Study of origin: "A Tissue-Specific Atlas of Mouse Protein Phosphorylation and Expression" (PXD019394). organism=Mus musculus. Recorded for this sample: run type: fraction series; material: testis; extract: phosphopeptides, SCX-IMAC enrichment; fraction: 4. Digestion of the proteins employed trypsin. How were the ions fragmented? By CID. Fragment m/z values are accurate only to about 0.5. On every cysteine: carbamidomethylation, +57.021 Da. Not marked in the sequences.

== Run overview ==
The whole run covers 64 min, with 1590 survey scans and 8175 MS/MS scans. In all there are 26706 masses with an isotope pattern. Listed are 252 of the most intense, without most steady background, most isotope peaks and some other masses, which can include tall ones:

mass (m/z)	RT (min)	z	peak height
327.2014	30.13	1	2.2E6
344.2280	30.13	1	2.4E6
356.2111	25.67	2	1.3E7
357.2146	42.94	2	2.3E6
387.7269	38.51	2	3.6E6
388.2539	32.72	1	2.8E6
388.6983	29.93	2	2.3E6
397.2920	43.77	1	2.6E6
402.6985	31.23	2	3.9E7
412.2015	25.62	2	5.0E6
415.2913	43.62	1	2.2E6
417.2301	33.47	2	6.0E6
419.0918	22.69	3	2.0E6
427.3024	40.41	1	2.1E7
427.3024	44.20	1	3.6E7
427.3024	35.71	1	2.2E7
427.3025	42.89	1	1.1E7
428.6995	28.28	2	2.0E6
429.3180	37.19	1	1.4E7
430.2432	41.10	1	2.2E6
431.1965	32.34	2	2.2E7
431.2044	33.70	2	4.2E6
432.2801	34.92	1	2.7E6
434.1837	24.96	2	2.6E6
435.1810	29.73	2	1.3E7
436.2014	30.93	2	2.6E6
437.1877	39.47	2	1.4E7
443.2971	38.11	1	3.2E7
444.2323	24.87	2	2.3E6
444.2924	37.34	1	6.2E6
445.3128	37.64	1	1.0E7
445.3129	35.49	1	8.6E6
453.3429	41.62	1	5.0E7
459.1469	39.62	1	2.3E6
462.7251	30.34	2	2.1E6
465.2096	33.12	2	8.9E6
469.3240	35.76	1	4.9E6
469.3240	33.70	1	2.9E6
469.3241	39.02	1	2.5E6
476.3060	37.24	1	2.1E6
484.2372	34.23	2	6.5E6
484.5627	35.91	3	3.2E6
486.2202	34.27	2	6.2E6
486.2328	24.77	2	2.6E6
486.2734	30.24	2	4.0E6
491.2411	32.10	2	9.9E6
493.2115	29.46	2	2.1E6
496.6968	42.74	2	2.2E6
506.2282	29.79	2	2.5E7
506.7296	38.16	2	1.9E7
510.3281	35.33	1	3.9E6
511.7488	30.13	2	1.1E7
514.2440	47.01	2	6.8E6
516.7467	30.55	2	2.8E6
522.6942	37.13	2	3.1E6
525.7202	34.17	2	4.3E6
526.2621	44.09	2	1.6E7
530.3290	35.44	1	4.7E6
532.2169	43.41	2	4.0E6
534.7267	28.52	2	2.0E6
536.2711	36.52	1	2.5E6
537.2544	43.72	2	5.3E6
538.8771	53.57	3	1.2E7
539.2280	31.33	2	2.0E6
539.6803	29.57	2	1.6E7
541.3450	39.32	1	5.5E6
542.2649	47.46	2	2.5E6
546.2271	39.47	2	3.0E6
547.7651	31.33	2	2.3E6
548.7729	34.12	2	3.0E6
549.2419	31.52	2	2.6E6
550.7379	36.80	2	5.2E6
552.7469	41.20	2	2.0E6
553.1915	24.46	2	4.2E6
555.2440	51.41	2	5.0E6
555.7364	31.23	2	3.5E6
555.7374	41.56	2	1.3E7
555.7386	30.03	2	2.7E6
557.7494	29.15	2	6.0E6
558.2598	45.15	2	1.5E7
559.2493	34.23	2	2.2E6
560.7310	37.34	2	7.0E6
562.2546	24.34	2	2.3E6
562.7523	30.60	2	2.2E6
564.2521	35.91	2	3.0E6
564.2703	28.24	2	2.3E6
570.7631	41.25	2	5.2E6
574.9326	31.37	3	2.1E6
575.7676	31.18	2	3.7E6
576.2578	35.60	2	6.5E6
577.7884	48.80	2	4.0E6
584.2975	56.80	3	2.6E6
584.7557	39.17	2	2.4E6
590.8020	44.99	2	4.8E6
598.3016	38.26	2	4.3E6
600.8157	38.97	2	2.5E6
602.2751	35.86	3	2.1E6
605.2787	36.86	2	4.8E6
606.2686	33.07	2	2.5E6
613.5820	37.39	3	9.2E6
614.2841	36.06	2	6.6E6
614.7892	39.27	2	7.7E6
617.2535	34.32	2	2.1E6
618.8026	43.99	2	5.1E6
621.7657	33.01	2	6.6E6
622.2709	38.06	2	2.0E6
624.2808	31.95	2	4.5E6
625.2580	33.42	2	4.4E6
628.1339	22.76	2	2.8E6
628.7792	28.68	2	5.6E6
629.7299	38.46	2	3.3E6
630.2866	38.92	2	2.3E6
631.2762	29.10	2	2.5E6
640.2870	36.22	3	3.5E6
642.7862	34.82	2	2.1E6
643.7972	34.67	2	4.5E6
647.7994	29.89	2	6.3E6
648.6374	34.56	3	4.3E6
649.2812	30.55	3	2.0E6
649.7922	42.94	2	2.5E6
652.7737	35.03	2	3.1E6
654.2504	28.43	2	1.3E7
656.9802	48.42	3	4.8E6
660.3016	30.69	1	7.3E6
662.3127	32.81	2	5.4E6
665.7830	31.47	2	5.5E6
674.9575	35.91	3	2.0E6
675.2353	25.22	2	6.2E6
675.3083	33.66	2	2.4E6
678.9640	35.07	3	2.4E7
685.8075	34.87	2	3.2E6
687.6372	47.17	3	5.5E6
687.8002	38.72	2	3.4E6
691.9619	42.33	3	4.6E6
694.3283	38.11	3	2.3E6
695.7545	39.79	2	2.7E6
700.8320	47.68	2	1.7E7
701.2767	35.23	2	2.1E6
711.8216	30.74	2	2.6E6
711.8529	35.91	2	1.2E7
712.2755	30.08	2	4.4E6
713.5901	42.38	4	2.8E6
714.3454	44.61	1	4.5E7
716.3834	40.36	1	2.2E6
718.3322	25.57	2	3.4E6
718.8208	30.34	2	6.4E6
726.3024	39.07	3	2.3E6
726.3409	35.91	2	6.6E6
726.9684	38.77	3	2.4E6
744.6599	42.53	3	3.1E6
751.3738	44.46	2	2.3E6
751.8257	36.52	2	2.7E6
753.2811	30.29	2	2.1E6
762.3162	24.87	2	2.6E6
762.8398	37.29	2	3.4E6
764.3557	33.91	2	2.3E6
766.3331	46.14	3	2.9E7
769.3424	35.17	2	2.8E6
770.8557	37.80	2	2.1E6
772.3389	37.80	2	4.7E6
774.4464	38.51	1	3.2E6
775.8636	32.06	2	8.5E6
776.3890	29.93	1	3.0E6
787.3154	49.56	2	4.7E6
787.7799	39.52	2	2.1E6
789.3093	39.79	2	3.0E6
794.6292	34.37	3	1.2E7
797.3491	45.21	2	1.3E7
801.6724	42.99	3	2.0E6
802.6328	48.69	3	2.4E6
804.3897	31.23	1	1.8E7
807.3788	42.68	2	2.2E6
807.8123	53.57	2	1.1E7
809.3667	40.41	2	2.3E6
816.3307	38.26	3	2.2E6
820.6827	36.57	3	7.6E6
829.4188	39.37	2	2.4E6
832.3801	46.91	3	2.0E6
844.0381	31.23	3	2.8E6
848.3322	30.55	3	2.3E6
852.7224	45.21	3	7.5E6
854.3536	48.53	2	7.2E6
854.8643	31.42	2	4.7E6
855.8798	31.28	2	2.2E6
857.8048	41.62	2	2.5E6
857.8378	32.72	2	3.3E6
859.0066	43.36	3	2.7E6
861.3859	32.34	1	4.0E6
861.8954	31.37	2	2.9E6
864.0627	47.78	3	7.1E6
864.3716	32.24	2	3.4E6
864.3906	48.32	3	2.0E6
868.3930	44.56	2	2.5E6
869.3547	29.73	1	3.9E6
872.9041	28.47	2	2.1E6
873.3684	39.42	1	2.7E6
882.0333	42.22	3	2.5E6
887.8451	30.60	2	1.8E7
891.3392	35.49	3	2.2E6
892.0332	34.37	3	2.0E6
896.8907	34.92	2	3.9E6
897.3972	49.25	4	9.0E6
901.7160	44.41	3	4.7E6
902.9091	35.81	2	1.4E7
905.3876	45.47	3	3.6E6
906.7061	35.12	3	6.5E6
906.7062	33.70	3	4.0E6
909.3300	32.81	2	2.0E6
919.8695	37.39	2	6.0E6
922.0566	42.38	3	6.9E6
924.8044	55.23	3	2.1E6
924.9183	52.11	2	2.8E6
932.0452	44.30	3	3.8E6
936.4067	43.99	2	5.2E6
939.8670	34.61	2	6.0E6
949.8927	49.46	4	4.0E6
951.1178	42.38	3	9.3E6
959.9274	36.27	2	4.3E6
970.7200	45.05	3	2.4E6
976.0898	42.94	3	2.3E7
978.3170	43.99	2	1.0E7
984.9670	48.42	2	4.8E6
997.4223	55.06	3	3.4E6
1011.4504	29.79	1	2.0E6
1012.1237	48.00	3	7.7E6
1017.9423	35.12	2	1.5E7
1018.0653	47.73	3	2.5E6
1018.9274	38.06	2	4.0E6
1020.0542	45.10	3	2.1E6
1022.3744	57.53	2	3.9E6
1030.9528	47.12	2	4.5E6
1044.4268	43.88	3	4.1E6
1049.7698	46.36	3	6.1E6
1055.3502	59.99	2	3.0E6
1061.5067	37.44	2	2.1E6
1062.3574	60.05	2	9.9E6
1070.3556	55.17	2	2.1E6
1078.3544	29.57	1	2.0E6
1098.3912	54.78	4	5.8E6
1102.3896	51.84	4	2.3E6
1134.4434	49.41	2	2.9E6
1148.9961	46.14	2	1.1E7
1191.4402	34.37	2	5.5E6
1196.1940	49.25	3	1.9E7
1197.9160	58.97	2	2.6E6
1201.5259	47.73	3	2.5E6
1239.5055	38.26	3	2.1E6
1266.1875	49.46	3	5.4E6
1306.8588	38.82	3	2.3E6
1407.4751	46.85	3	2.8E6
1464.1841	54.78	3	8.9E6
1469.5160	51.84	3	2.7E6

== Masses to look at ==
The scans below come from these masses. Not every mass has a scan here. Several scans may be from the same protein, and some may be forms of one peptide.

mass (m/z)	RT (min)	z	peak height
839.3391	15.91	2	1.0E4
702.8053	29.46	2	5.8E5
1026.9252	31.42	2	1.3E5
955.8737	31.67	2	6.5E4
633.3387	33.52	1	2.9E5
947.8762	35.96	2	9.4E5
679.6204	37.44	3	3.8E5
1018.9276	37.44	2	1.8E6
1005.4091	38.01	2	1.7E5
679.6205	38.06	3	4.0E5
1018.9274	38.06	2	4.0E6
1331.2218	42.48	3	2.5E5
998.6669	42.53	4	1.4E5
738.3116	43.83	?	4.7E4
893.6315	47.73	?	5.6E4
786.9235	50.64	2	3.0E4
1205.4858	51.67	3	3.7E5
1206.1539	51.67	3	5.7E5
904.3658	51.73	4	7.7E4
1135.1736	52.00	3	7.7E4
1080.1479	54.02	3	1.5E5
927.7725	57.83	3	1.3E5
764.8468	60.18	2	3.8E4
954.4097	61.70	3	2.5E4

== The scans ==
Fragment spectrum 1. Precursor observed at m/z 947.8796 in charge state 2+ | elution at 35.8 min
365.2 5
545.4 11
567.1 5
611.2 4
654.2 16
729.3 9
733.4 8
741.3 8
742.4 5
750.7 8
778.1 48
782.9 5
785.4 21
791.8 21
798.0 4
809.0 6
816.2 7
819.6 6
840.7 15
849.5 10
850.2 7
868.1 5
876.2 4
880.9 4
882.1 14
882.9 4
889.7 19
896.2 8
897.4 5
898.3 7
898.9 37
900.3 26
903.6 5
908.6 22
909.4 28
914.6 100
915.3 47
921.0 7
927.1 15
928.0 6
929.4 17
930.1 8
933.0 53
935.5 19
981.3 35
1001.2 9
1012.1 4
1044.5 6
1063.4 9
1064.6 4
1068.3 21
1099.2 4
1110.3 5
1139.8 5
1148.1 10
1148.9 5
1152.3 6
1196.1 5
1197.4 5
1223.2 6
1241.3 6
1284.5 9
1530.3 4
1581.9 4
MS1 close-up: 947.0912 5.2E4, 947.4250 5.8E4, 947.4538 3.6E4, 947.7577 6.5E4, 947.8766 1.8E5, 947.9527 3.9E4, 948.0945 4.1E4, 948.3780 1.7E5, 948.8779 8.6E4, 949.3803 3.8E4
Fragment matches:
365.2 → y3+
567.1 → y5+
654.2 → y6+
785.4 → y7+
981.3 → y9+
1068.3 → y10+
1197.4 → y11+
1284.5 → y12+
840.7 → y15++
611.2 → b5+
914.6 → b8+
1110.3 → b10+
1241.3 → b11+
791.8 → y15-H3PO4++
729.3 → b7-H3PO4+
816.2 → b8-H3PO4+
896.2 → b8-H2O+
898.9 → prec-H3PO4++
Candidate sequences:
#1 TINS(ph)DSESPVMSSDSMK [85%]
#2 TINSDS(ph)ESPVMSSDSMK [10%]
Positional isomers that this scan does not fully resolve.

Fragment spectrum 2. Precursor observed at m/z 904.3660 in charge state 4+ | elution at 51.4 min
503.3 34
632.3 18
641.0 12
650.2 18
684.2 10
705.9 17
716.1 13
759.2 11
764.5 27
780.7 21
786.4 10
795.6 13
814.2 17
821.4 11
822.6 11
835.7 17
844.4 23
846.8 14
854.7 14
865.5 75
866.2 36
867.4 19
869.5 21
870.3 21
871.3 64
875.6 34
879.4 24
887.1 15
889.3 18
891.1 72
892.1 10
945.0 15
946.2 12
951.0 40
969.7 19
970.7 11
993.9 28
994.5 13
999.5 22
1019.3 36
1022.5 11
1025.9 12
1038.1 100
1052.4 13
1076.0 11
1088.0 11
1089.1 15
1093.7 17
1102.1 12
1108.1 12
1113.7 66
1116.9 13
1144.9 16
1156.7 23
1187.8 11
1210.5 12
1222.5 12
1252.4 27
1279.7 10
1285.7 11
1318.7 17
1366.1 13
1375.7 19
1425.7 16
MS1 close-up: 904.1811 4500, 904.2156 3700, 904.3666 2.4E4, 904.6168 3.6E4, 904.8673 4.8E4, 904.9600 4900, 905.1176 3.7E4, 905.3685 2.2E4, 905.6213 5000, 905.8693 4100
Fragment matches:
503.3 → y4+
650.2 → y5+
764.5 → y6+
865.5 → y7+
1093.7 → y9+
1019.3 → y17++
705.9 → b13++
1052.4 → b18++
1116.9 → b19++
1375.7 → b24++
844.4 → b8-NH3+
1222.5 → b11-H2O+
Candidate sequences:
#1 EQTGQMADHLEGLS(ph)S(ph)DDEETSTDITNFNLEK [40%]
#2 EQTGQMADHLEGLS(ph)SDDEETS(ph)TDITNFNLEK [10%]
#3 EQT(ph)GQMADHLEGLSS(ph)DDEETSTDITNFNLEK [10%]
#4 EQT(ph)GQMADHLEGLS(ph)SDDEETSTDITNFNLEK [5%]
#5 anything else [35%]
Positional isomers that this scan does not fully resolve.

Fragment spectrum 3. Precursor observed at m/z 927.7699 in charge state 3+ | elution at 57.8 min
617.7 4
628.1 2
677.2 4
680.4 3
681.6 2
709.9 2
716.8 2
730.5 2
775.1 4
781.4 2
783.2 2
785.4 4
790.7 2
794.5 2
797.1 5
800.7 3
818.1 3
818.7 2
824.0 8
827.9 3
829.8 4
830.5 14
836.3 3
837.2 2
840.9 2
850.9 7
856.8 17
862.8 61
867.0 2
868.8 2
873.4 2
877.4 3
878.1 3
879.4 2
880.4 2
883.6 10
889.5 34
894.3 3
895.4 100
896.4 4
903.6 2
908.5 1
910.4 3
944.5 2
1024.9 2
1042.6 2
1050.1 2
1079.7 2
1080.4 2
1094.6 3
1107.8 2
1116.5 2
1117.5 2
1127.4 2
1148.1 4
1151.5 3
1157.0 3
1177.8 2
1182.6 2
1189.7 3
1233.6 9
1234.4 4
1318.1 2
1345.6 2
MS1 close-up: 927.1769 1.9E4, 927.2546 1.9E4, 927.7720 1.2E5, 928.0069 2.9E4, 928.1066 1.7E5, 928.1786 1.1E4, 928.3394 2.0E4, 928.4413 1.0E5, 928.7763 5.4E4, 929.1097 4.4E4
Fragment matches:
680.4 → y6+
1233.6 → y11+
830.5 → b14-H3PO4++
895.4 → prec-H3PO4+++
Candidate sequences:
#1 S(ph)QSS(ph)SQFRS(ph)QGKPIELTPLPLLK [20%]
#2 SQS(ph)S(ph)SQFRS(ph)QGKPIELTPLPLLK [15%]
#3 S(ph)QS(ph)SSQFRS(ph)QGKPIELTPLPLLK [15%]
#4 S(ph)QSSS(ph)QFRS(ph)QGKPIELTPLPLLK [10%]
#5 anything else [40%]
Positional isomers that this scan does not fully resolve.

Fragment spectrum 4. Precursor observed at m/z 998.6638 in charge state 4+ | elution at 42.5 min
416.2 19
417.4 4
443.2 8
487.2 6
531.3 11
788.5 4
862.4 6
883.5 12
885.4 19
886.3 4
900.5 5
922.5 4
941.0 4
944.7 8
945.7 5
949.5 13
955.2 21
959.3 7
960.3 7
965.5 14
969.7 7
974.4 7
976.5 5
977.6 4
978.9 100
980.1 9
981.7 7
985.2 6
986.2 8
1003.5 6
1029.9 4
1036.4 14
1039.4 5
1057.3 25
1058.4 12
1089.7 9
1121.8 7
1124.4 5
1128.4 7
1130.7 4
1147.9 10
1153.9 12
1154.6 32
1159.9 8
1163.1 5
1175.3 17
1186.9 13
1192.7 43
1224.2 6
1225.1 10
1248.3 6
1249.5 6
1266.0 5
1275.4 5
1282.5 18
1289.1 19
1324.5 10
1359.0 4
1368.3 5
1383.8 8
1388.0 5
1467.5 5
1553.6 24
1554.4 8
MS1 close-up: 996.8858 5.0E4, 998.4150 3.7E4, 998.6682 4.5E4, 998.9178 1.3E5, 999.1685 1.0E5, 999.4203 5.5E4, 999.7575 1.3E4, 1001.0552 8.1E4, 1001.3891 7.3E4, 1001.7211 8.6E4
Fragment matches:
416.2 → y4+
531.3 → y5+
885.4 → y9+
443.2 → y9++
1057.3 → y11+
1128.4 → y12+
1153.9 → b21++
1289.1 → b24++
1324.5 → b25++
1467.5 → b29++
1039.4 → y11-H2O+
980.1 → y22-H2O++
1282.5 → b11-NH3+
1175.3 → b23-H3PO4++
1359.0 → b26-H2O++
1553.6 → b31++ or b32-H3PO4++
417.4 → y4+ M+1
886.3 → y9+ M+1
1058.4 → y11+ M+1
Candidate sequences:
#1 S(ph)PEQPAESDT(ph)PSELELSGHGPAAEASGAAGDPADADPATK at M+1 [20%]
#2 S(ph)PEQPAES(ph)DTPSELELSGHGPAAEASGAAGDPADADPATK at M+1 [10%]
#3 S(ph)PEQPAESDTPSELELS(ph)GHGPAAEASGAAGDPADADPATK at M+1 [10%]
#4 S(ph)PEQPAESDTPSELELSGHGPAAEAS(ph)GAAGDPADADPATK at M+1 [10%]
#5 anything else [50%]
Positional isomers that this scan does not fully resolve.

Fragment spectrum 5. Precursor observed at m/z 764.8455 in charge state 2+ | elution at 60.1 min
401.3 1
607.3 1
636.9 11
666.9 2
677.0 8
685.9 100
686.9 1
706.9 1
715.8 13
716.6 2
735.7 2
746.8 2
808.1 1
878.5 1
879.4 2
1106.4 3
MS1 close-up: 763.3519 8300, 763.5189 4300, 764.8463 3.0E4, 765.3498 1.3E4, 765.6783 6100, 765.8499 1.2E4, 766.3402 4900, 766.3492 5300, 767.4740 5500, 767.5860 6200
Fragment matches:
401.3 → y3+
1106.4 → y9+
685.9 → y11++
636.9 → y11-H3PO4++
677.0 → y11-H2O++
715.8 → prec-H3PO4++
Candidate sequences:
#1 SAPS(ph)PMNFTDLLR [98%]

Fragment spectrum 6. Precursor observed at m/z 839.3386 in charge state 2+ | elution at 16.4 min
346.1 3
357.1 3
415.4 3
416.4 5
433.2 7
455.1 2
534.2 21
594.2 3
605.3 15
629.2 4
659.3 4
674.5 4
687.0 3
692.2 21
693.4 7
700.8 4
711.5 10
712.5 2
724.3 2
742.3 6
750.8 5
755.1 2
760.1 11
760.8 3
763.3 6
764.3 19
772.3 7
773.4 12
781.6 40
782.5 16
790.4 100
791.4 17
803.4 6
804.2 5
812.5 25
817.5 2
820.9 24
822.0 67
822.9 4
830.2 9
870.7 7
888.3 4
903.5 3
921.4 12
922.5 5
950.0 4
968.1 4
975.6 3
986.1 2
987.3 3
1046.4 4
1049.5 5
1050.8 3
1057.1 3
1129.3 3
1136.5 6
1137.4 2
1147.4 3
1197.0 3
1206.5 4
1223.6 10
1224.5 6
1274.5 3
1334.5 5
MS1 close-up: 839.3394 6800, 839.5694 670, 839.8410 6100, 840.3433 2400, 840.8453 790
Fragment matches:
346.1 → y3+
433.2 → y4+
534.2 → y5+
605.3 → y6+
692.2 → y7+
763.3 → y8+
921.4 → y10+
1049.5 → y11+
1136.5 → y12+
1223.6 → y13+
455.1 → b4+
629.2 → b6+
773.4 → b16++
803.4 → y9-NH3+
903.5 → y10-H2O+
1206.5 → y13-NH3+
1334.5 → y14-H2O+
711.5 → y15-H3PO4++
357.1 → b4-H3PO4+
659.3 → b7-H3PO4+
888.3 → b10-H3PO4+
1046.4 → b12-H3PO4+
1147.4 → b13-H3PO4+
724.3 → b16-H3PO4++
764.3 → b16-H2O++
790.4 → prec-H3PO4++
693.4 → y7+ M+1
922.5 → y10+ M+1
1137.4 → y12+ M+1
1224.5 → y13+ M+1
Candidate sequences:
#1 TGS(ph)ESSQTGASATSGRN [55%]
#2 T(ph)GSESSQTGASATSGRN [40%]
Positional isomers that this scan does not fully resolve.

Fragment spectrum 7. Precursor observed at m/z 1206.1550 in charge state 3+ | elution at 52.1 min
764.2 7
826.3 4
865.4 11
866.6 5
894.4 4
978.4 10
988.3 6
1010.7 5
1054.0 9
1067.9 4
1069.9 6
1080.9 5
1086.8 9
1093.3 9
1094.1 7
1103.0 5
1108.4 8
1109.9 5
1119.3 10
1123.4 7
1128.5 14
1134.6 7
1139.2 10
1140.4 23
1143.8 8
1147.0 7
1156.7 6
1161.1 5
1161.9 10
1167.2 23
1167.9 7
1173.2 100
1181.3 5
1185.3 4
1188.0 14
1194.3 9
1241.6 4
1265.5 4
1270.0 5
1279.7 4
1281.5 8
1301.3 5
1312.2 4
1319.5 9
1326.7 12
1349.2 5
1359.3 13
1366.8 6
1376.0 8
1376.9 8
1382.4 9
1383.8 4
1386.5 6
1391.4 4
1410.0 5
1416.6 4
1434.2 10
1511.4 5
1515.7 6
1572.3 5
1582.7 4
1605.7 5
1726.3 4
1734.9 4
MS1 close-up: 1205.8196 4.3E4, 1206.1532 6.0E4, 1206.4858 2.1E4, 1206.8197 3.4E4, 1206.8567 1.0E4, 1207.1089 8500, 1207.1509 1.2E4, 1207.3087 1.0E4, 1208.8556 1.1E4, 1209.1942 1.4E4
Fragment matches:
764.2 → y6+
865.4 → y7+
978.4 → y8+
1093.3 → y9+
1194.3 → y10+
1281.5 → y11+
1382.4 → y12+
1103.0 → y18++
1188.0 → y20++
1167.2 → b20++
1054.0 → y18-H3PO4++
1139.2 → y20-H3PO4++
1067.9 → b19-H3PO4++
1161.9 → b21-H3PO4++
1270.0 → b23-H3PO4++
1326.7 → b24-H3PO4++
1376.9 → b25-H3PO4++
1434.2 → b26-H3PO4++
1108.4 → b19-NH3++ or b19-H2O++
1173.2 → prec-H3PO4+++
1094.1 → y9+ M+1
Candidate sequences:
#1 EQTGQMADHLEGLS(ph)S(ph)DDEETSTDITNFNLEK at M+2 [65%]
#2 EQT(ph)GQMADHLEGLS(ph)SDDEETSTDITNFNLEK at M+2 [5%]
#3 EQT(ph)GQMADHLEGLSS(ph)DDEETSTDITNFNLEK at M+2 [5%]
#4 anything else [25%]
Positional isomers that this scan does not fully resolve.

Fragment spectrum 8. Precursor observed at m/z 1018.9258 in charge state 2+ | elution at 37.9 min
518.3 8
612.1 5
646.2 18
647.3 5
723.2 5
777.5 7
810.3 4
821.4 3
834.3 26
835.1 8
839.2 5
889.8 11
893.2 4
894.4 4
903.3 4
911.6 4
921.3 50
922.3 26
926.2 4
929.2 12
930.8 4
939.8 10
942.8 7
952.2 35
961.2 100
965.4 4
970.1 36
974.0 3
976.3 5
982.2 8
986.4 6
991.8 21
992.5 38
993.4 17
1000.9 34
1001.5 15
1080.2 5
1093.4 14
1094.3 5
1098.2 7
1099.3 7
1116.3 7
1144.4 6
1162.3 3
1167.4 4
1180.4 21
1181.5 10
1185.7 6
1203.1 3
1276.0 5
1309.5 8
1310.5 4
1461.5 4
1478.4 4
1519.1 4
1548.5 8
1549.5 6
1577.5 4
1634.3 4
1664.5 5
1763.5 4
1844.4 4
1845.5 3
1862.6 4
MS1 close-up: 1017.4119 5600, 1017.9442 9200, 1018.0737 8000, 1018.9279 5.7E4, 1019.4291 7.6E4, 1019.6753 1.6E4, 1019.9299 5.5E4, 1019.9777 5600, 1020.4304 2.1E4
Fragment matches:
518.3 → y4+
646.2 → y5+
777.5 → y6+
834.3 → y7+
921.3 → y8+
992.5 → y9+
1093.4 → y10+
1180.4 → y11+
1309.5 → y12+
1577.5 → y14+
1664.5 → y15+
889.8 → y16++
939.8 → y17++
1116.3 → b11+
1763.5 → b17+
1862.6 → b18+
903.3 → y8-H2O+
839.2 → b8-H2O+
926.2 → b9-H2O+
970.1 → prec-H3PO4++
647.3 → y5+ M+1
835.1 → y7+ M+1
922.3 → y8+ M+1
993.4 → y9+ M+1
1094.3 → y10+ M+1
1181.5 → y11+ M+1
1310.5 → y12+ M+1
Candidate sequences:
#1 SATLSS(ph)TESTASGMQDEVR [50%]
#2 SATLS(ph)STESTASGMQDEVR [30%]
#3 SATLSST(ph)ESTASGMQDEVR [15%]
Positional isomers that this scan does not fully resolve.

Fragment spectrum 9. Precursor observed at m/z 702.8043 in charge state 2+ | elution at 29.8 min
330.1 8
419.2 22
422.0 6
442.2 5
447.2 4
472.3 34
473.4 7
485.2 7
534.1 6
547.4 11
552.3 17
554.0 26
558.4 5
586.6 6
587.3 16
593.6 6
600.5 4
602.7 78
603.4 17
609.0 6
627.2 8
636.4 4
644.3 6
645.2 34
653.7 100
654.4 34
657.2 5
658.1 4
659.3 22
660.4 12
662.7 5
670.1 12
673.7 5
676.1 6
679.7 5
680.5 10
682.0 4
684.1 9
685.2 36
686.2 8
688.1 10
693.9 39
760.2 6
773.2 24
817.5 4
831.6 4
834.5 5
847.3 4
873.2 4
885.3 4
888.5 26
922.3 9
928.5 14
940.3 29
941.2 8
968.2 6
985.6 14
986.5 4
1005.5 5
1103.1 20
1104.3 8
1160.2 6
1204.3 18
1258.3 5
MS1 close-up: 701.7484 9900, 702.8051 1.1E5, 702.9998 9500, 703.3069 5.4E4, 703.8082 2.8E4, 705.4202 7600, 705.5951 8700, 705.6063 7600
Fragment matches:
419.2 → y4+
547.4 → y5+
676.1 → y6+
773.2 → y7+
940.3 → y8+
1103.1 → y9+
552.3 → y9++
1204.3 → y10+
602.7 → y10++
1258.3 → b11+
922.3 → y8-H2O+
1005.5 → y9-H3PO4+
554.0 → y10-H3PO4++
447.2 → b4-H2O+
534.1 → b5-H3PO4+
760.2 → b7-H3PO4+
888.5 → b8-H3PO4+
968.2 → b8-H2O+
659.3 → y11++ or y6-NH3+
653.7 → prec-H3PO4++
693.9 → prec-H2O++
941.2 → y8+ M+1
1104.3 → y9+ M+1
Candidate sequences:
#1 SITYS(ph)PEQGSQK [99%]

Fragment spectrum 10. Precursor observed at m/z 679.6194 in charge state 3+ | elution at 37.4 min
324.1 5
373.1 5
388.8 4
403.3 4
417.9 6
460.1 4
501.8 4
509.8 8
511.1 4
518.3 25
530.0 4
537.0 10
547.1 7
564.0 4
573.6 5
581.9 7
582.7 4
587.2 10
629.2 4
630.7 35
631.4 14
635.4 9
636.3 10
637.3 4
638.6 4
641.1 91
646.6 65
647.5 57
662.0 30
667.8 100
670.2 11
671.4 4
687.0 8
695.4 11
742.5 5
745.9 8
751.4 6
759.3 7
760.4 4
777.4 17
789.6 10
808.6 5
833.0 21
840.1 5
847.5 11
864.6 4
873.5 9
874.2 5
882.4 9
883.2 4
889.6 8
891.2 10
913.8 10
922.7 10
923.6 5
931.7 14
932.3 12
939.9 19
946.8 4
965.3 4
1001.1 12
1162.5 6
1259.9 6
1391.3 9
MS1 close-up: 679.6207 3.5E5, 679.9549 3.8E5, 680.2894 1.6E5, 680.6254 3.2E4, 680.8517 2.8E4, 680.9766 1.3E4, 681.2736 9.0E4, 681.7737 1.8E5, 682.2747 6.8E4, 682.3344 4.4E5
Fragment matches:
403.3 → y3+
518.3 → y4+
417.9 → y7++
537.0 → y9++
587.2 → y10++
695.4 → y12++
745.9 → y13++
789.6 → y14++
833.0 → y15++
889.6 → y16++
939.9 → y17++
373.1 → b4+
965.3 → b10+
882.4 → b17++
932.3 → b18++
891.2 → y17-H3PO4++
509.8 → b11-H2O++
751.4 → b15-H2O++
873.5 → b17-H2O++
630.7 → y11++ or b13++
777.4 → y6+ or b8+
646.6 → prec-H3PO4+++
Candidate sequences:
#1 SATLSSTESTAS(ph)GMQDEVR [65%]
#2 SATLSSTEST(ph)ASGMQDEVR [30%]
Positional isomers that this scan does not fully resolve.

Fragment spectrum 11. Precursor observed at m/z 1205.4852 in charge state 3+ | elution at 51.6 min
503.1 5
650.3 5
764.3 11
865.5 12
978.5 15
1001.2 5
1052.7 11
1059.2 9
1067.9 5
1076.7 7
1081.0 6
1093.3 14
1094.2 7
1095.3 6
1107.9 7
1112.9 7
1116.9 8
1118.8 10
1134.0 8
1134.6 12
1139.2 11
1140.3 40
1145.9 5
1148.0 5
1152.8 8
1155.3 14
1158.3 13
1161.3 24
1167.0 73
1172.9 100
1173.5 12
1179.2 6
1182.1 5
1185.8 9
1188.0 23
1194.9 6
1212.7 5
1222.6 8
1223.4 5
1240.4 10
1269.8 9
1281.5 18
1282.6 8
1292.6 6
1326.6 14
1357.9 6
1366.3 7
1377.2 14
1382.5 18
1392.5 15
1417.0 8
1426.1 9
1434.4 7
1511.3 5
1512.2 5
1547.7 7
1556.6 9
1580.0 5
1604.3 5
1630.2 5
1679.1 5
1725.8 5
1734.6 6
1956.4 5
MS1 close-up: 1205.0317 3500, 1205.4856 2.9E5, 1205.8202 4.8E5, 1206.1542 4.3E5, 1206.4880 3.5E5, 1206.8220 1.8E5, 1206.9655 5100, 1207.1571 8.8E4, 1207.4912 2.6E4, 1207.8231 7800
Fragment matches:
503.1 → y4+
650.3 → y5+
764.3 → y6+
865.5 → y7+
978.5 → y8+
1281.5 → y11+
1382.5 → y12+
1188.0 → y20++
1679.1 → y29++
1240.4 → b11+
1052.7 → b18++
1116.9 → b19++
1167.0 → b20++
1556.6 → b27++
1139.2 → y20-H3PO4++
1630.2 → y29-H3PO4++
1392.5 → b13-H2O+
1067.9 → b19-H3PO4++
1107.9 → b19-H2O++
1118.8 → b20-H3PO4++
1158.3 → b20-H2O++
1212.7 → b22-H3PO4++
1269.8 → b23-H3PO4++
1326.6 → b24-H3PO4++
1377.2 → b25-H3PO4++
1417.0 → b25-H2O++
1434.4 → b26-H3PO4++
1547.7 → b27-H2O++
1725.8 → b30-H2O++
1093.3 → y9+ or b10-H2O+
1426.1 → b25++ or y24-H2O++
1172.9 → prec-H3PO4+++
1282.6 → y11+ M+1
Candidate sequences:
#1 EQTGQMADHLEGLS(ph)S(ph)DDEETSTDITNFNLEK [80%]
#2 EQT(ph)GQMADHLEGLSS(ph)DDEETSTDITNFNLEK [10%]
#3 EQT(ph)GQMADHLEGLS(ph)SDDEETSTDITNFNLEK [5%]
Positional isomers that this scan does not fully resolve.

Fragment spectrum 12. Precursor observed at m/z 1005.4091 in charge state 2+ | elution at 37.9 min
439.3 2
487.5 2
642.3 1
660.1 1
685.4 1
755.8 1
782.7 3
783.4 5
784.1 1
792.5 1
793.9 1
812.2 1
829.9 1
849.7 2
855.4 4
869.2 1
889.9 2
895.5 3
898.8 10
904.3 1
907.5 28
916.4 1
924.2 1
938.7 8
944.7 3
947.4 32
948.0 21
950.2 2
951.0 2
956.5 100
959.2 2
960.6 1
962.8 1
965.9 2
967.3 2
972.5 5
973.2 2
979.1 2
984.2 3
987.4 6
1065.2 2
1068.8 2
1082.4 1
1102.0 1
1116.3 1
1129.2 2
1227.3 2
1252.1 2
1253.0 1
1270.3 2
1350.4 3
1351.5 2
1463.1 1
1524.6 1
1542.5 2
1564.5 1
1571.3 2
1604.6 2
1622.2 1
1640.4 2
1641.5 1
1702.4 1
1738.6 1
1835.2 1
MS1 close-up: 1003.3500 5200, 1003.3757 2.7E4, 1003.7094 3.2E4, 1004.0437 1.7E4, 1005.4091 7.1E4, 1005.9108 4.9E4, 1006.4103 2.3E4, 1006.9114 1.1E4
Fragment matches:
439.3 → y3+
1065.2 → y8+
1350.4 → y11+
782.7 → y13++
948.0 → y17++
967.3 → y8-H3PO4+
1082.4 → y9-H3PO4+
855.4 → y16-H3PO4++
895.5 → y16-H2O++
898.8 → y17-H3PO4++
938.7 → y17-H2O++
956.5 → prec-H3PO4++
1351.5 → y11+ M+1
Candidate sequences:
#1 DSGSVTLGLDS(ph)DSEKS(ph)PR [55%]
#2 DSGSVTLGLDSDS(ph)EKS(ph)PR [35%]
#3 DSGSVTLGLDS(ph)DS(ph)EKSPR [5%]
Positional isomers that this scan does not fully resolve.

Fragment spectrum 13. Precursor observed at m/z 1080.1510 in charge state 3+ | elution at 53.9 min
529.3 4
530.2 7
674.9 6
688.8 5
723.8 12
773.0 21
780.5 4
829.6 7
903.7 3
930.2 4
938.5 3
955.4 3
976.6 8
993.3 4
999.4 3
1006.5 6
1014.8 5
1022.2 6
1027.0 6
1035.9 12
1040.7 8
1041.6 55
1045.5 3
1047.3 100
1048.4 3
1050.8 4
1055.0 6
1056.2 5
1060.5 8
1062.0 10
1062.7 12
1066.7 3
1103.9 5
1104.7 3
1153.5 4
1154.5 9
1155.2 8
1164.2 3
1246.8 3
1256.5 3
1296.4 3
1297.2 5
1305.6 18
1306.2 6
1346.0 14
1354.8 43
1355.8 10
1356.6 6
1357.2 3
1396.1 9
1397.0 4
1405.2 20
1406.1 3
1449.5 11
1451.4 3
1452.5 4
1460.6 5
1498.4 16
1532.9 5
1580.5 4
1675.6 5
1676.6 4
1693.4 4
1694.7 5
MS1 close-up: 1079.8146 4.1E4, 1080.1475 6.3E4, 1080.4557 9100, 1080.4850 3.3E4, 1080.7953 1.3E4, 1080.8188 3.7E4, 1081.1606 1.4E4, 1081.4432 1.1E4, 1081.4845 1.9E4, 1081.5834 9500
Fragment matches:
529.3 → y4+
938.5 → y7+
688.8 → y11++
773.0 → y13++
829.6 → y14++
976.6 → y16++
1027.0 → y17++
1103.9 → y19++
1154.5 → y20++
1498.4 → y27++
530.2 → b5+
723.8 → y13-H3PO4++
780.5 → y14-H3PO4++
1055.0 → y19-H3PO4++
1305.6 → y24-H3PO4++
1396.1 → y25-H2O++
1449.5 → y27-H3PO4++
1035.9 → y28-H2O+++
1062.7 → b20-H2O++
1354.8 → y24++ or b26-H3PO4++
1405.2 → y25++ or b27-H3PO4++
1047.3 → prec-H3PO4+++
Candidate sequences:
#1 NQGETPTSDTPGTFFLPAS(ph)LSANNT(ph)PTRR at M+1 [40%]
#2 NQGETPTSDTPGTFFLPASLS(ph)ANNT(ph)PTRR at M+1 [25%]
#3 NQGETPTSDTPGTFFLPAS(ph)LS(ph)ANNTPTRR at M+1 [15%]
#4 NQGETPTSDTPGTFFLPAS(ph)LSANNTPT(ph)RR at M+1 [5%]
Positional isomers that this scan does not fully resolve.

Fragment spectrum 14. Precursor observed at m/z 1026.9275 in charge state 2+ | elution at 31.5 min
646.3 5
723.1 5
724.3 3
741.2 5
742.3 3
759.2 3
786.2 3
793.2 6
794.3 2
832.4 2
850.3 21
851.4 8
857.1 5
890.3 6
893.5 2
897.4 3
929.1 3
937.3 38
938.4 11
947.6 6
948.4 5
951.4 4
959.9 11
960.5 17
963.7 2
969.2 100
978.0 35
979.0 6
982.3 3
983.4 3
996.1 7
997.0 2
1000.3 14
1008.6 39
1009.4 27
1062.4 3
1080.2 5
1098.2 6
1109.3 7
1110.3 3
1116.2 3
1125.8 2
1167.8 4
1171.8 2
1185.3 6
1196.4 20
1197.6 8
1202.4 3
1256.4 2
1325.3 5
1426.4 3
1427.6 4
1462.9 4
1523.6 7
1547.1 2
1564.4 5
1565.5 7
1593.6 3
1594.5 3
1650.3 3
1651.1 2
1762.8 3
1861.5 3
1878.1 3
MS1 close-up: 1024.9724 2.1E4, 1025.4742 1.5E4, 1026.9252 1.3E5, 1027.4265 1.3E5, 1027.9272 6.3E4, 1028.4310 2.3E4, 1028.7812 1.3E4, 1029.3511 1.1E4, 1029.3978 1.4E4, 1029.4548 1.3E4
Fragment matches:
646.3 → y5+
793.2 → y6+
850.3 → y7+
937.3 → y8+
1008.6 → y9+
1109.3 → y10+
1196.4 → y11+
1426.4 → y13+
1593.6 → y14+
897.4 → y16++
857.1 → b8+
1116.2 → b11+
759.2 → b8-H3PO4+
1098.2 → b11-H2O+
1185.3 → b12-H2O+
978.0 → prec-H3PO4++
794.3 → y6+ M+1
851.4 → y7+ M+1
938.4 → y8+ M+1
1009.4 → y9+ M+1
1110.3 → y10+ M+1
1197.6 → y11+ M+1
1594.5 → y14+ M+1
Candidate sequences:
#1 SATLSS(ph)TESTASGM(ox)QDEVR [60%]
#2 SATLS(ph)STESTASGM(ox)QDEVR [25%]
#3 SATLSST(ph)ESTASGM(ox)QDEVR [10%]
Positional isomers that this scan does not fully resolve.

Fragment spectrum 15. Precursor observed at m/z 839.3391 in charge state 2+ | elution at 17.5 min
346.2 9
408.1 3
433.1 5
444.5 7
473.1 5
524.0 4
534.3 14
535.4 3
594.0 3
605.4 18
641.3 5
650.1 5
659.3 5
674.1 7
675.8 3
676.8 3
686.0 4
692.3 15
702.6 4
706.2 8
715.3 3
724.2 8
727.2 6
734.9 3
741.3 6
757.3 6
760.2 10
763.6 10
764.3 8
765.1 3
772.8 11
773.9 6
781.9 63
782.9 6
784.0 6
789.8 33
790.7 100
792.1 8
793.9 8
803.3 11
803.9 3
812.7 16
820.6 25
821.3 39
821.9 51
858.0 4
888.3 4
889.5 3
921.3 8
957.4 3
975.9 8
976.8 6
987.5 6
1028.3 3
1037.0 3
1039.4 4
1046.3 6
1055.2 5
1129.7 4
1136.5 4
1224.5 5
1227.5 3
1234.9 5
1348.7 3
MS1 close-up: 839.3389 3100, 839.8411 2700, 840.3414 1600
Fragment matches:
346.2 → y3+
433.1 → y4+
534.3 → y5+
605.4 → y6+
692.3 → y7+
763.6 → y8+
1136.5 → y12+
757.3 → b7+
659.3 → b7-H3PO4+
760.2 → b8-H3PO4+
888.3 → b10-H3PO4+
1046.3 → b12-H3PO4+
1227.5 → b13-H2O+
764.3 → b16-H2O++
790.7 → prec-H3PO4++
535.4 → y5+ M+1
Candidate sequences:
#1 T(ph)GSESSQTGASATSGRN [50%]
#2 TGS(ph)ESSQTGASATSGRN [35%]
#3 TGSES(ph)SQTGASATSGRN [10%]
Positional isomers that this scan does not fully resolve.

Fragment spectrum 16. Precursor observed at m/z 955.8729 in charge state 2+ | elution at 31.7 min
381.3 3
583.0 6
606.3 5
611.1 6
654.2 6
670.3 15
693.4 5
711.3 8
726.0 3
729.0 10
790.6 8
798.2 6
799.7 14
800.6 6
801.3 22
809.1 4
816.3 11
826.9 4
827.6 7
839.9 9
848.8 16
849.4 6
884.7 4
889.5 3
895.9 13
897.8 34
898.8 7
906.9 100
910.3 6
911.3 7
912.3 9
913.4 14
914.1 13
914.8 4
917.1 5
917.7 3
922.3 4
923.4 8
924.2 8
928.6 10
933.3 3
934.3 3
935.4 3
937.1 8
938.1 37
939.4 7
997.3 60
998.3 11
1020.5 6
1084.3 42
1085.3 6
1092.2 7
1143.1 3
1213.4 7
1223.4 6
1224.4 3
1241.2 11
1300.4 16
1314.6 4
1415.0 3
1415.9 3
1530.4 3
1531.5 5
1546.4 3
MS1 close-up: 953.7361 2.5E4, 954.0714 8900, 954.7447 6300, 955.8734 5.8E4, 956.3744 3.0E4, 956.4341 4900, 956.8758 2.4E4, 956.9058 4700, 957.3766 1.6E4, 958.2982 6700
Relative to scan 1, this peptide measures about 15.99 Da heavier. The peaks in common include that scan's b5+, b8+ and b11+. Moved by the same mass: scan 1's y6+ to 670.3, y7+ to 801.3, y9+ to 997.3, y10+ to 1084.3, y12+ to 1300.4.
Fragment matches:
670.3 → y6+
801.3 → y7+
997.3 → y9+
1084.3 → y10+
1300.4 → y12+
848.8 → y15++
611.1 → b5+
826.9 → b7+
914.1 → b8+
1241.2 → b11+
1530.4 → b14+
799.7 → y15-H3PO4++
839.9 → y15-H2O++
729.0 → b7-H3PO4+
809.1 → b7-H2O+
816.3 → b8-H3PO4+
913.4 → b9-H3PO4+
1092.2 → b10-H2O+
1223.4 → b11-H2O+
906.9 → prec-H3PO4++
998.3 → y9+ M+1
1085.3 → y10+ M+1
Candidate sequences:
#1 TINS(ph)DSESPVMSSDSM(ox)K [95%]

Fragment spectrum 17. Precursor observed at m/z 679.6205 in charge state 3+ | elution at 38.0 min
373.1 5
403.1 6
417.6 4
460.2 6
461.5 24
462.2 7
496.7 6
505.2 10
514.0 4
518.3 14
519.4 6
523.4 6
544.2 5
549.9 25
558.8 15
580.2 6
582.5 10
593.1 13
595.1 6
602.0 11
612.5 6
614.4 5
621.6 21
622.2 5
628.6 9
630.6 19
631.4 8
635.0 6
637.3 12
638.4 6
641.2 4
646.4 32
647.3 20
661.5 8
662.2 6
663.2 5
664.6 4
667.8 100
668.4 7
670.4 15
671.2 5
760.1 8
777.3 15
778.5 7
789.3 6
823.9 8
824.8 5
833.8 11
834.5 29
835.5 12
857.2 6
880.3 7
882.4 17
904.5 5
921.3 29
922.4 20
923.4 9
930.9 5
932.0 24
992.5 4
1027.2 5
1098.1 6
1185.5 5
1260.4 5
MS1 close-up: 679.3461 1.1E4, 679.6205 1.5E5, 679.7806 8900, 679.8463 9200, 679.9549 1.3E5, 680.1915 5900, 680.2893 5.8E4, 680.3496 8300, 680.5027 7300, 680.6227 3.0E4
Fragment matches:
518.3 → y4+
646.4 → y5+
777.3 → y6+
834.5 → y7+
461.5 → y8++
992.5 → y9+
460.2 → b5+
523.4 → b10++
558.8 → b11++
1260.4 → b13+
630.6 → b13++
882.4 → b17++
932.0 → b18++
904.5 → y8-NH3+
823.9 → y15-H2O++
549.9 → b11-H2O++
1185.5 → b12-H2O+
833.8 → b17-H3PO4++
519.4 → y4+ M+1
778.5 → y6+ M+1
835.5 → y7+ M+1
Candidate sequences:
#1 SATLSS(ph)TESTASGMQDEVR [65%]
#2 SATLSST(ph)ESTASGMQDEVR [15%]
#3 SATLS(ph)STESTASGMQDEVR [5%]
#4 anything else [15%]
Positional isomers that this scan does not fully resolve.

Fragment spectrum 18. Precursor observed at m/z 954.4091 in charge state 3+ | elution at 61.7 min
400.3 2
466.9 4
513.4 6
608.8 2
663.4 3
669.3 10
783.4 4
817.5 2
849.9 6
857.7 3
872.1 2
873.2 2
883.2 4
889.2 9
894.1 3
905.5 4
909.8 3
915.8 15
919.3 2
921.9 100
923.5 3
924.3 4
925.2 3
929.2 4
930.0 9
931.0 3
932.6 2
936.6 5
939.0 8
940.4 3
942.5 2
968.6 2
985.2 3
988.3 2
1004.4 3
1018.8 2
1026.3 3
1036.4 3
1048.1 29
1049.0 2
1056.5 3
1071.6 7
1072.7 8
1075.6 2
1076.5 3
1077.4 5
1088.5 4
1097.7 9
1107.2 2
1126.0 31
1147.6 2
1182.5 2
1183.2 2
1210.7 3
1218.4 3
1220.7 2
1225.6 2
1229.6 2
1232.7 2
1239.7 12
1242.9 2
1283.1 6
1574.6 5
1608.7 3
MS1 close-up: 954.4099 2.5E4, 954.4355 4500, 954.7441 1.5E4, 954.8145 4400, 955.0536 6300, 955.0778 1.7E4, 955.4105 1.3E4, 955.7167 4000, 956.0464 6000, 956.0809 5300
Fragment matches:
663.4 → y5+
932.6 → y8+
466.9 → y8++
889.2 → y15++
939.0 → y16++
1004.4 → y17++
1048.1 → y18++
1097.7 → y19++
1126.0 → y20++
1182.5 → y21++
1239.7 → y23++
1283.1 → y24++
985.2 → b10+
1088.5 → y10-H3PO4+
930.0 → y16-H2O++
400.3 → b5-H3PO4+
513.4 → b6-H3PO4+
669.3 → b8-H3PO4+
921.9 → prec-H3PO4+++
Candidate sequences:
#1 S(ph)ESGGLGVSMVEYVLSSS(ph)PGDSCLRK [35%]
#2 S(ph)ESGGLGVSMVEY(ph)VLSSSPGDSCLRK [30%]
#3 S(ph)ESGGLGVSMVEYVLSS(ph)SPGDSCLRK [10%]
#4 SES(ph)GGLGVSMVEYVLSSS(ph)PGDSCLRK [10%]
#5 anything else [15%]
Positional isomers that this scan does not fully resolve.

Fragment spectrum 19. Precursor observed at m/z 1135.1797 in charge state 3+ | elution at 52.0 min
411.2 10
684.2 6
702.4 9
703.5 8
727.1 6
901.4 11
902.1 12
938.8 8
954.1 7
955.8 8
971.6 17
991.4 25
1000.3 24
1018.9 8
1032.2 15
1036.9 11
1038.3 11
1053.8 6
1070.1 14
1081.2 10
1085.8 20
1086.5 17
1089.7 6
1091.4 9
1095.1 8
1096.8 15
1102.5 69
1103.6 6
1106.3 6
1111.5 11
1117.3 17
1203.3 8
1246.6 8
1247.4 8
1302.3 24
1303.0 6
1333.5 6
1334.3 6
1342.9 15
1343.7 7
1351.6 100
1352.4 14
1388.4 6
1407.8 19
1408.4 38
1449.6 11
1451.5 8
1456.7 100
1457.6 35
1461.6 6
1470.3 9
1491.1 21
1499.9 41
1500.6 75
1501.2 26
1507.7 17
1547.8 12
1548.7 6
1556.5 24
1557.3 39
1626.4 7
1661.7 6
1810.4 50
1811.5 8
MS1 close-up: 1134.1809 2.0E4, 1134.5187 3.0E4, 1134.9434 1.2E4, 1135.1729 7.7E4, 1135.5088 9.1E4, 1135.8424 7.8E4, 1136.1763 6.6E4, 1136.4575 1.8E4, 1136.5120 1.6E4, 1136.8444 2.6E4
Fragment matches:
411.2 → y3+
727.1 → y6+
991.4 → y8+
1106.3 → y9+
1095.1 → y19++
1203.3 → y21++
1246.6 → y22++
1351.6 → y24++
1408.4 → y25++
1456.7 → y26++
1500.6 → y27++
1556.5 → y28++
1038.3 → y28+++
1081.2 → y29+++
702.4 → b6+
1407.8 → y26-H3PO4++
1451.5 → y27-H3PO4++
1491.1 → y27-H2O++
1507.7 → y28-H3PO4++
1547.8 → y28-H2O++
971.6 → y26+++ or a9+
1102.5 → prec-H3PO4+++
Candidate sequences:
#1 YQISPIPLSSETCTSNVSSFVDS(ph)PTSKS(ph)PK [55%]
#2 YQISPIPLSSETCTSNVSSFVDSPTS(ph)KS(ph)PK [10%]
#3 YQISPIPLSSETCTSNVSSFVDS(ph)PTS(ph)KSPK [5%]
#4 YQISPIPLSSETCTSNVSSFVDSPT(ph)SKS(ph)PK [5%]
#5 anything else [25%]
Positional isomers that this scan does not fully resolve.

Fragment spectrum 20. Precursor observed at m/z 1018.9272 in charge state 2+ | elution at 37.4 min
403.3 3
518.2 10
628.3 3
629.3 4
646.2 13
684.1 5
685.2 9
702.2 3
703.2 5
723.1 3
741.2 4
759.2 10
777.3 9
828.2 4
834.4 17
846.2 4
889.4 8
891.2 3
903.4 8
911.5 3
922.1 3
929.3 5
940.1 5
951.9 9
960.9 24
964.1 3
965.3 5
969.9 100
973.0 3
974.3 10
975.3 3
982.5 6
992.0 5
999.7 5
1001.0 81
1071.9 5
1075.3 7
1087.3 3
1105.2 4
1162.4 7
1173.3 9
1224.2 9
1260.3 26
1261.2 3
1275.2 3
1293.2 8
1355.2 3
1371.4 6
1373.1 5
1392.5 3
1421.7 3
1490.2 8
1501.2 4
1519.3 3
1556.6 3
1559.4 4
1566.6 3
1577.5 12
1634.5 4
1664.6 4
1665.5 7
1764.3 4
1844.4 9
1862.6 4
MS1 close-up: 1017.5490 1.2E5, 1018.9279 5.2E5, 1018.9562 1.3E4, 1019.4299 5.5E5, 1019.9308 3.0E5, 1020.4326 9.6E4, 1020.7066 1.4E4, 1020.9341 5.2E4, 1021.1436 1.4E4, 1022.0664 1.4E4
Fragment matches:
403.3 → y3+
518.2 → y4+
646.2 → y5+
834.4 → y7+
1001.0 → y8+
1173.3 → y10+
1490.2 → y13+
1577.5 → y14+
1664.6 → y15+
889.4 → y16++
940.1 → y17++
965.3 → b10+
1634.5 → b16+
1862.6 → b18+
628.3 → y5-H2O+
629.3 → y5-NH3+
903.4 → y8-H3PO4+
974.3 → y9-H3PO4+
1075.3 → y10-H3PO4+
1371.4 → y12-H2O+
1392.5 → y13-H3PO4+
1559.4 → y14-H2O+
1566.6 → y15-H3PO4+
846.2 → b9-H2O+
1421.7 → b15-H3PO4+
1665.5 → b17-H3PO4+
759.2 → b8-H2O+ or y6-H2O+
777.3 → y6+ or b8+
1260.3 → y11+ or b13+
969.9 → prec-H3PO4++
Candidate sequences:
#1 SATLSSTESTAS(ph)GMQDEVR [95%]

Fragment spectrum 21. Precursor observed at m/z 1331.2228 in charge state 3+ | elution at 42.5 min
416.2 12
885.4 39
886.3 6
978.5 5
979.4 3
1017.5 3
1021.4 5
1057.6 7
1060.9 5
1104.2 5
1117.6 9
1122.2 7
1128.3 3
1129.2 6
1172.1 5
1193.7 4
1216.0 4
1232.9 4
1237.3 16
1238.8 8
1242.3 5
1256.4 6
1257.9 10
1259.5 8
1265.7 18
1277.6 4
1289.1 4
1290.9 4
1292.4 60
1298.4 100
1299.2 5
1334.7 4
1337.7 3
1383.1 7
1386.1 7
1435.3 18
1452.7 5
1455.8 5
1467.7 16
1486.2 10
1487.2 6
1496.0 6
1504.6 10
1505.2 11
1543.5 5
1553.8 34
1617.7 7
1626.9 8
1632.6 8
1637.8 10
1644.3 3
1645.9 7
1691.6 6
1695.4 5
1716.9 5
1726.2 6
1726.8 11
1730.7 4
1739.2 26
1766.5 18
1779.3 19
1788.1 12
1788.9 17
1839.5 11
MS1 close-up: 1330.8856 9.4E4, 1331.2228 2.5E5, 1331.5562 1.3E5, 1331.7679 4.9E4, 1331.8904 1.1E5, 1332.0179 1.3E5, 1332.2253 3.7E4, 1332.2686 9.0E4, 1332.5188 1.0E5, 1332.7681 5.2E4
Fragment matches:
416.2 → y4+
885.4 → y9+
1057.6 → y11+
1256.4 → y14+
1017.5 → y23++
1060.9 → y24++
1117.6 → y25++
1238.8 → y27++
1435.3 → y30++
1626.9 → y33++
1726.8 → y35++
1839.5 → y37++
1021.4 → b9+
1122.2 → b10+
1289.1 → b24++
1467.7 → b29++
1496.0 → b30++
1553.8 → b31++
1637.8 → b33++
1695.4 → b34++
1730.7 → b35++
1337.7 → y29-H3PO4++
1386.1 → y30-H3PO4++
1617.7 → y33-H2O++
1726.2 → y36-H3PO4++
1383.1 → b28-H3PO4++
1504.6 → b31-H3PO4++
1645.9 → b34-H3PO4++
1739.2 → b36-H3PO4++
1779.3 → b36-H2O++
1766.5 → y36-H2O++ or y36-NH3++
1788.1 → b36++ or b37-H3PO4++
1298.4 → prec-H3PO4+++
886.3 → y9+ M+1
Candidate sequences:
#1 SPEQPAES(ph)DTPS(ph)ELELSGHGPAAEASGAAGDPADADPATK at M+1 [40%]
#2 SPEQPAESDT(ph)PS(ph)ELELSGHGPAAEASGAAGDPADADPATK at M+1 [20%]
#3 S(ph)PEQPAESDTPS(ph)ELELSGHGPAAEASGAAGDPADADPATK at M+1 [15%]
#4 SPEQPAES(ph)DT(ph)PSELELSGHGPAAEASGAAGDPADADPATK at M+1 [15%]
Positional isomers that this scan does not fully resolve.

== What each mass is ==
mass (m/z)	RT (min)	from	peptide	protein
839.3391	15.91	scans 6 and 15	TGS(ph)ESSQTGASATSGRN (site uncertain)	Eif4b
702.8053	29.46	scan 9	SITYS(ph)PEQGSQK	Tex16
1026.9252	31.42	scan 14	SATLSS(ph)TESTASGM(ox)QDEVR (site uncertain)	Akap12
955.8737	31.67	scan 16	TINS(ph)DSESPVMSSDSM(ox)K	Tex16
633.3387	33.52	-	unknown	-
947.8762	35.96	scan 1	TINS(ph)DSESPVMSSDSMK (site uncertain)	Tex16
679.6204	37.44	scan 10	SATLSSTESTAS(ph)GMQDEVR (site uncertain)	Akap12
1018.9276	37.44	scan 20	SATLSSTESTAS(ph)GMQDEVR	Akap12
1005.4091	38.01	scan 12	DSGSVTLGLDS(ph)DSEKS(ph)PR (site uncertain)	Tex16
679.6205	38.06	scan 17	SATLSS(ph)TESTASGMQDEVR (site uncertain)	Akap12
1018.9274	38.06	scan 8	SATLSS(ph)TESTASGMQDEVR (site uncertain)	Akap12
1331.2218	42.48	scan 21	SPEQPAES(ph)DTPS(ph)ELELSGHGPAAEASGAAGDPADADPATK at M+1 (site uncertain)	Akap12
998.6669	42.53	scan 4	S(ph)PEQPAESDT(ph)PSELELSGHGPAAEASGAAGDPADADPATK at M+1 (only a guess)	Akap12, if the peptide is right
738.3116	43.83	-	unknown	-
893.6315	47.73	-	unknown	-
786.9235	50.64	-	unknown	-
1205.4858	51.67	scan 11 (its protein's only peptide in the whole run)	EQTGQMADHLEGLS(ph)S(ph)DDEETSTDITNFNLEK (site uncertain)	Paxbp1 (rests on one peptide)
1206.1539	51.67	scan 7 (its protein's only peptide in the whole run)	EQTGQMADHLEGLS(ph)S(ph)DDEETSTDITNFNLEK at M+2 (uncertain)	Paxbp1, if the peptide is right (rests on one peptide)
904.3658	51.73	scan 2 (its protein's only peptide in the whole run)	EQTGQMADHLEGLS(ph)S(ph)DDEETSTDITNFNLEK (only a guess)	Paxbp1, if the peptide is right (rests on one peptide)
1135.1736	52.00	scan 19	YQISPIPLSSETCTSNVSSFVDS(ph)PTSKS(ph)PK (uncertain)	Tex16, if the peptide is right
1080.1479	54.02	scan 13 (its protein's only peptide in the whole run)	NQGETPTSDTPGTFFLPAS(ph)LSANNT(ph)PTRR at M+1 (site uncertain)	Cdc23 (rests on one peptide)
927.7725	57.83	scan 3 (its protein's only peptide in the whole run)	S(ph)QSS(ph)SQFRS(ph)QGKPIELTPLPLLK (only a guess)	Ppp2r5e, if the peptide is right (rests on one peptide)
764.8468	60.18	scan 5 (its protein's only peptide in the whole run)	SAPS(ph)PMNFTDLLR	Spty2d1 (rests on one peptide)
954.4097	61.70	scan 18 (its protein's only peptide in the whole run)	S(ph)ESGGLGVSMVEYVLSSS(ph)PGDSCLRK (only a guess)	Pum1, if the peptide is right (rests on one peptide)

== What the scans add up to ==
- Scans 1, 9, 12 and 16: 3 peptides of Testis expressed gene 16 (Tex16, F6Z198). These scans cover residues 192-209, 403-419 and 731-742 of its 1435 residues. Scan 19 may belong here too.
- Scans 8, 10, 14, 17, 20 and 21: 2 peptides of A-kinase anchor protein 12 (Akap12, Q9WTQ5). These scans cover residues 11-50 and 626-644 of its 1684 residues. Scan 4 may belong here too.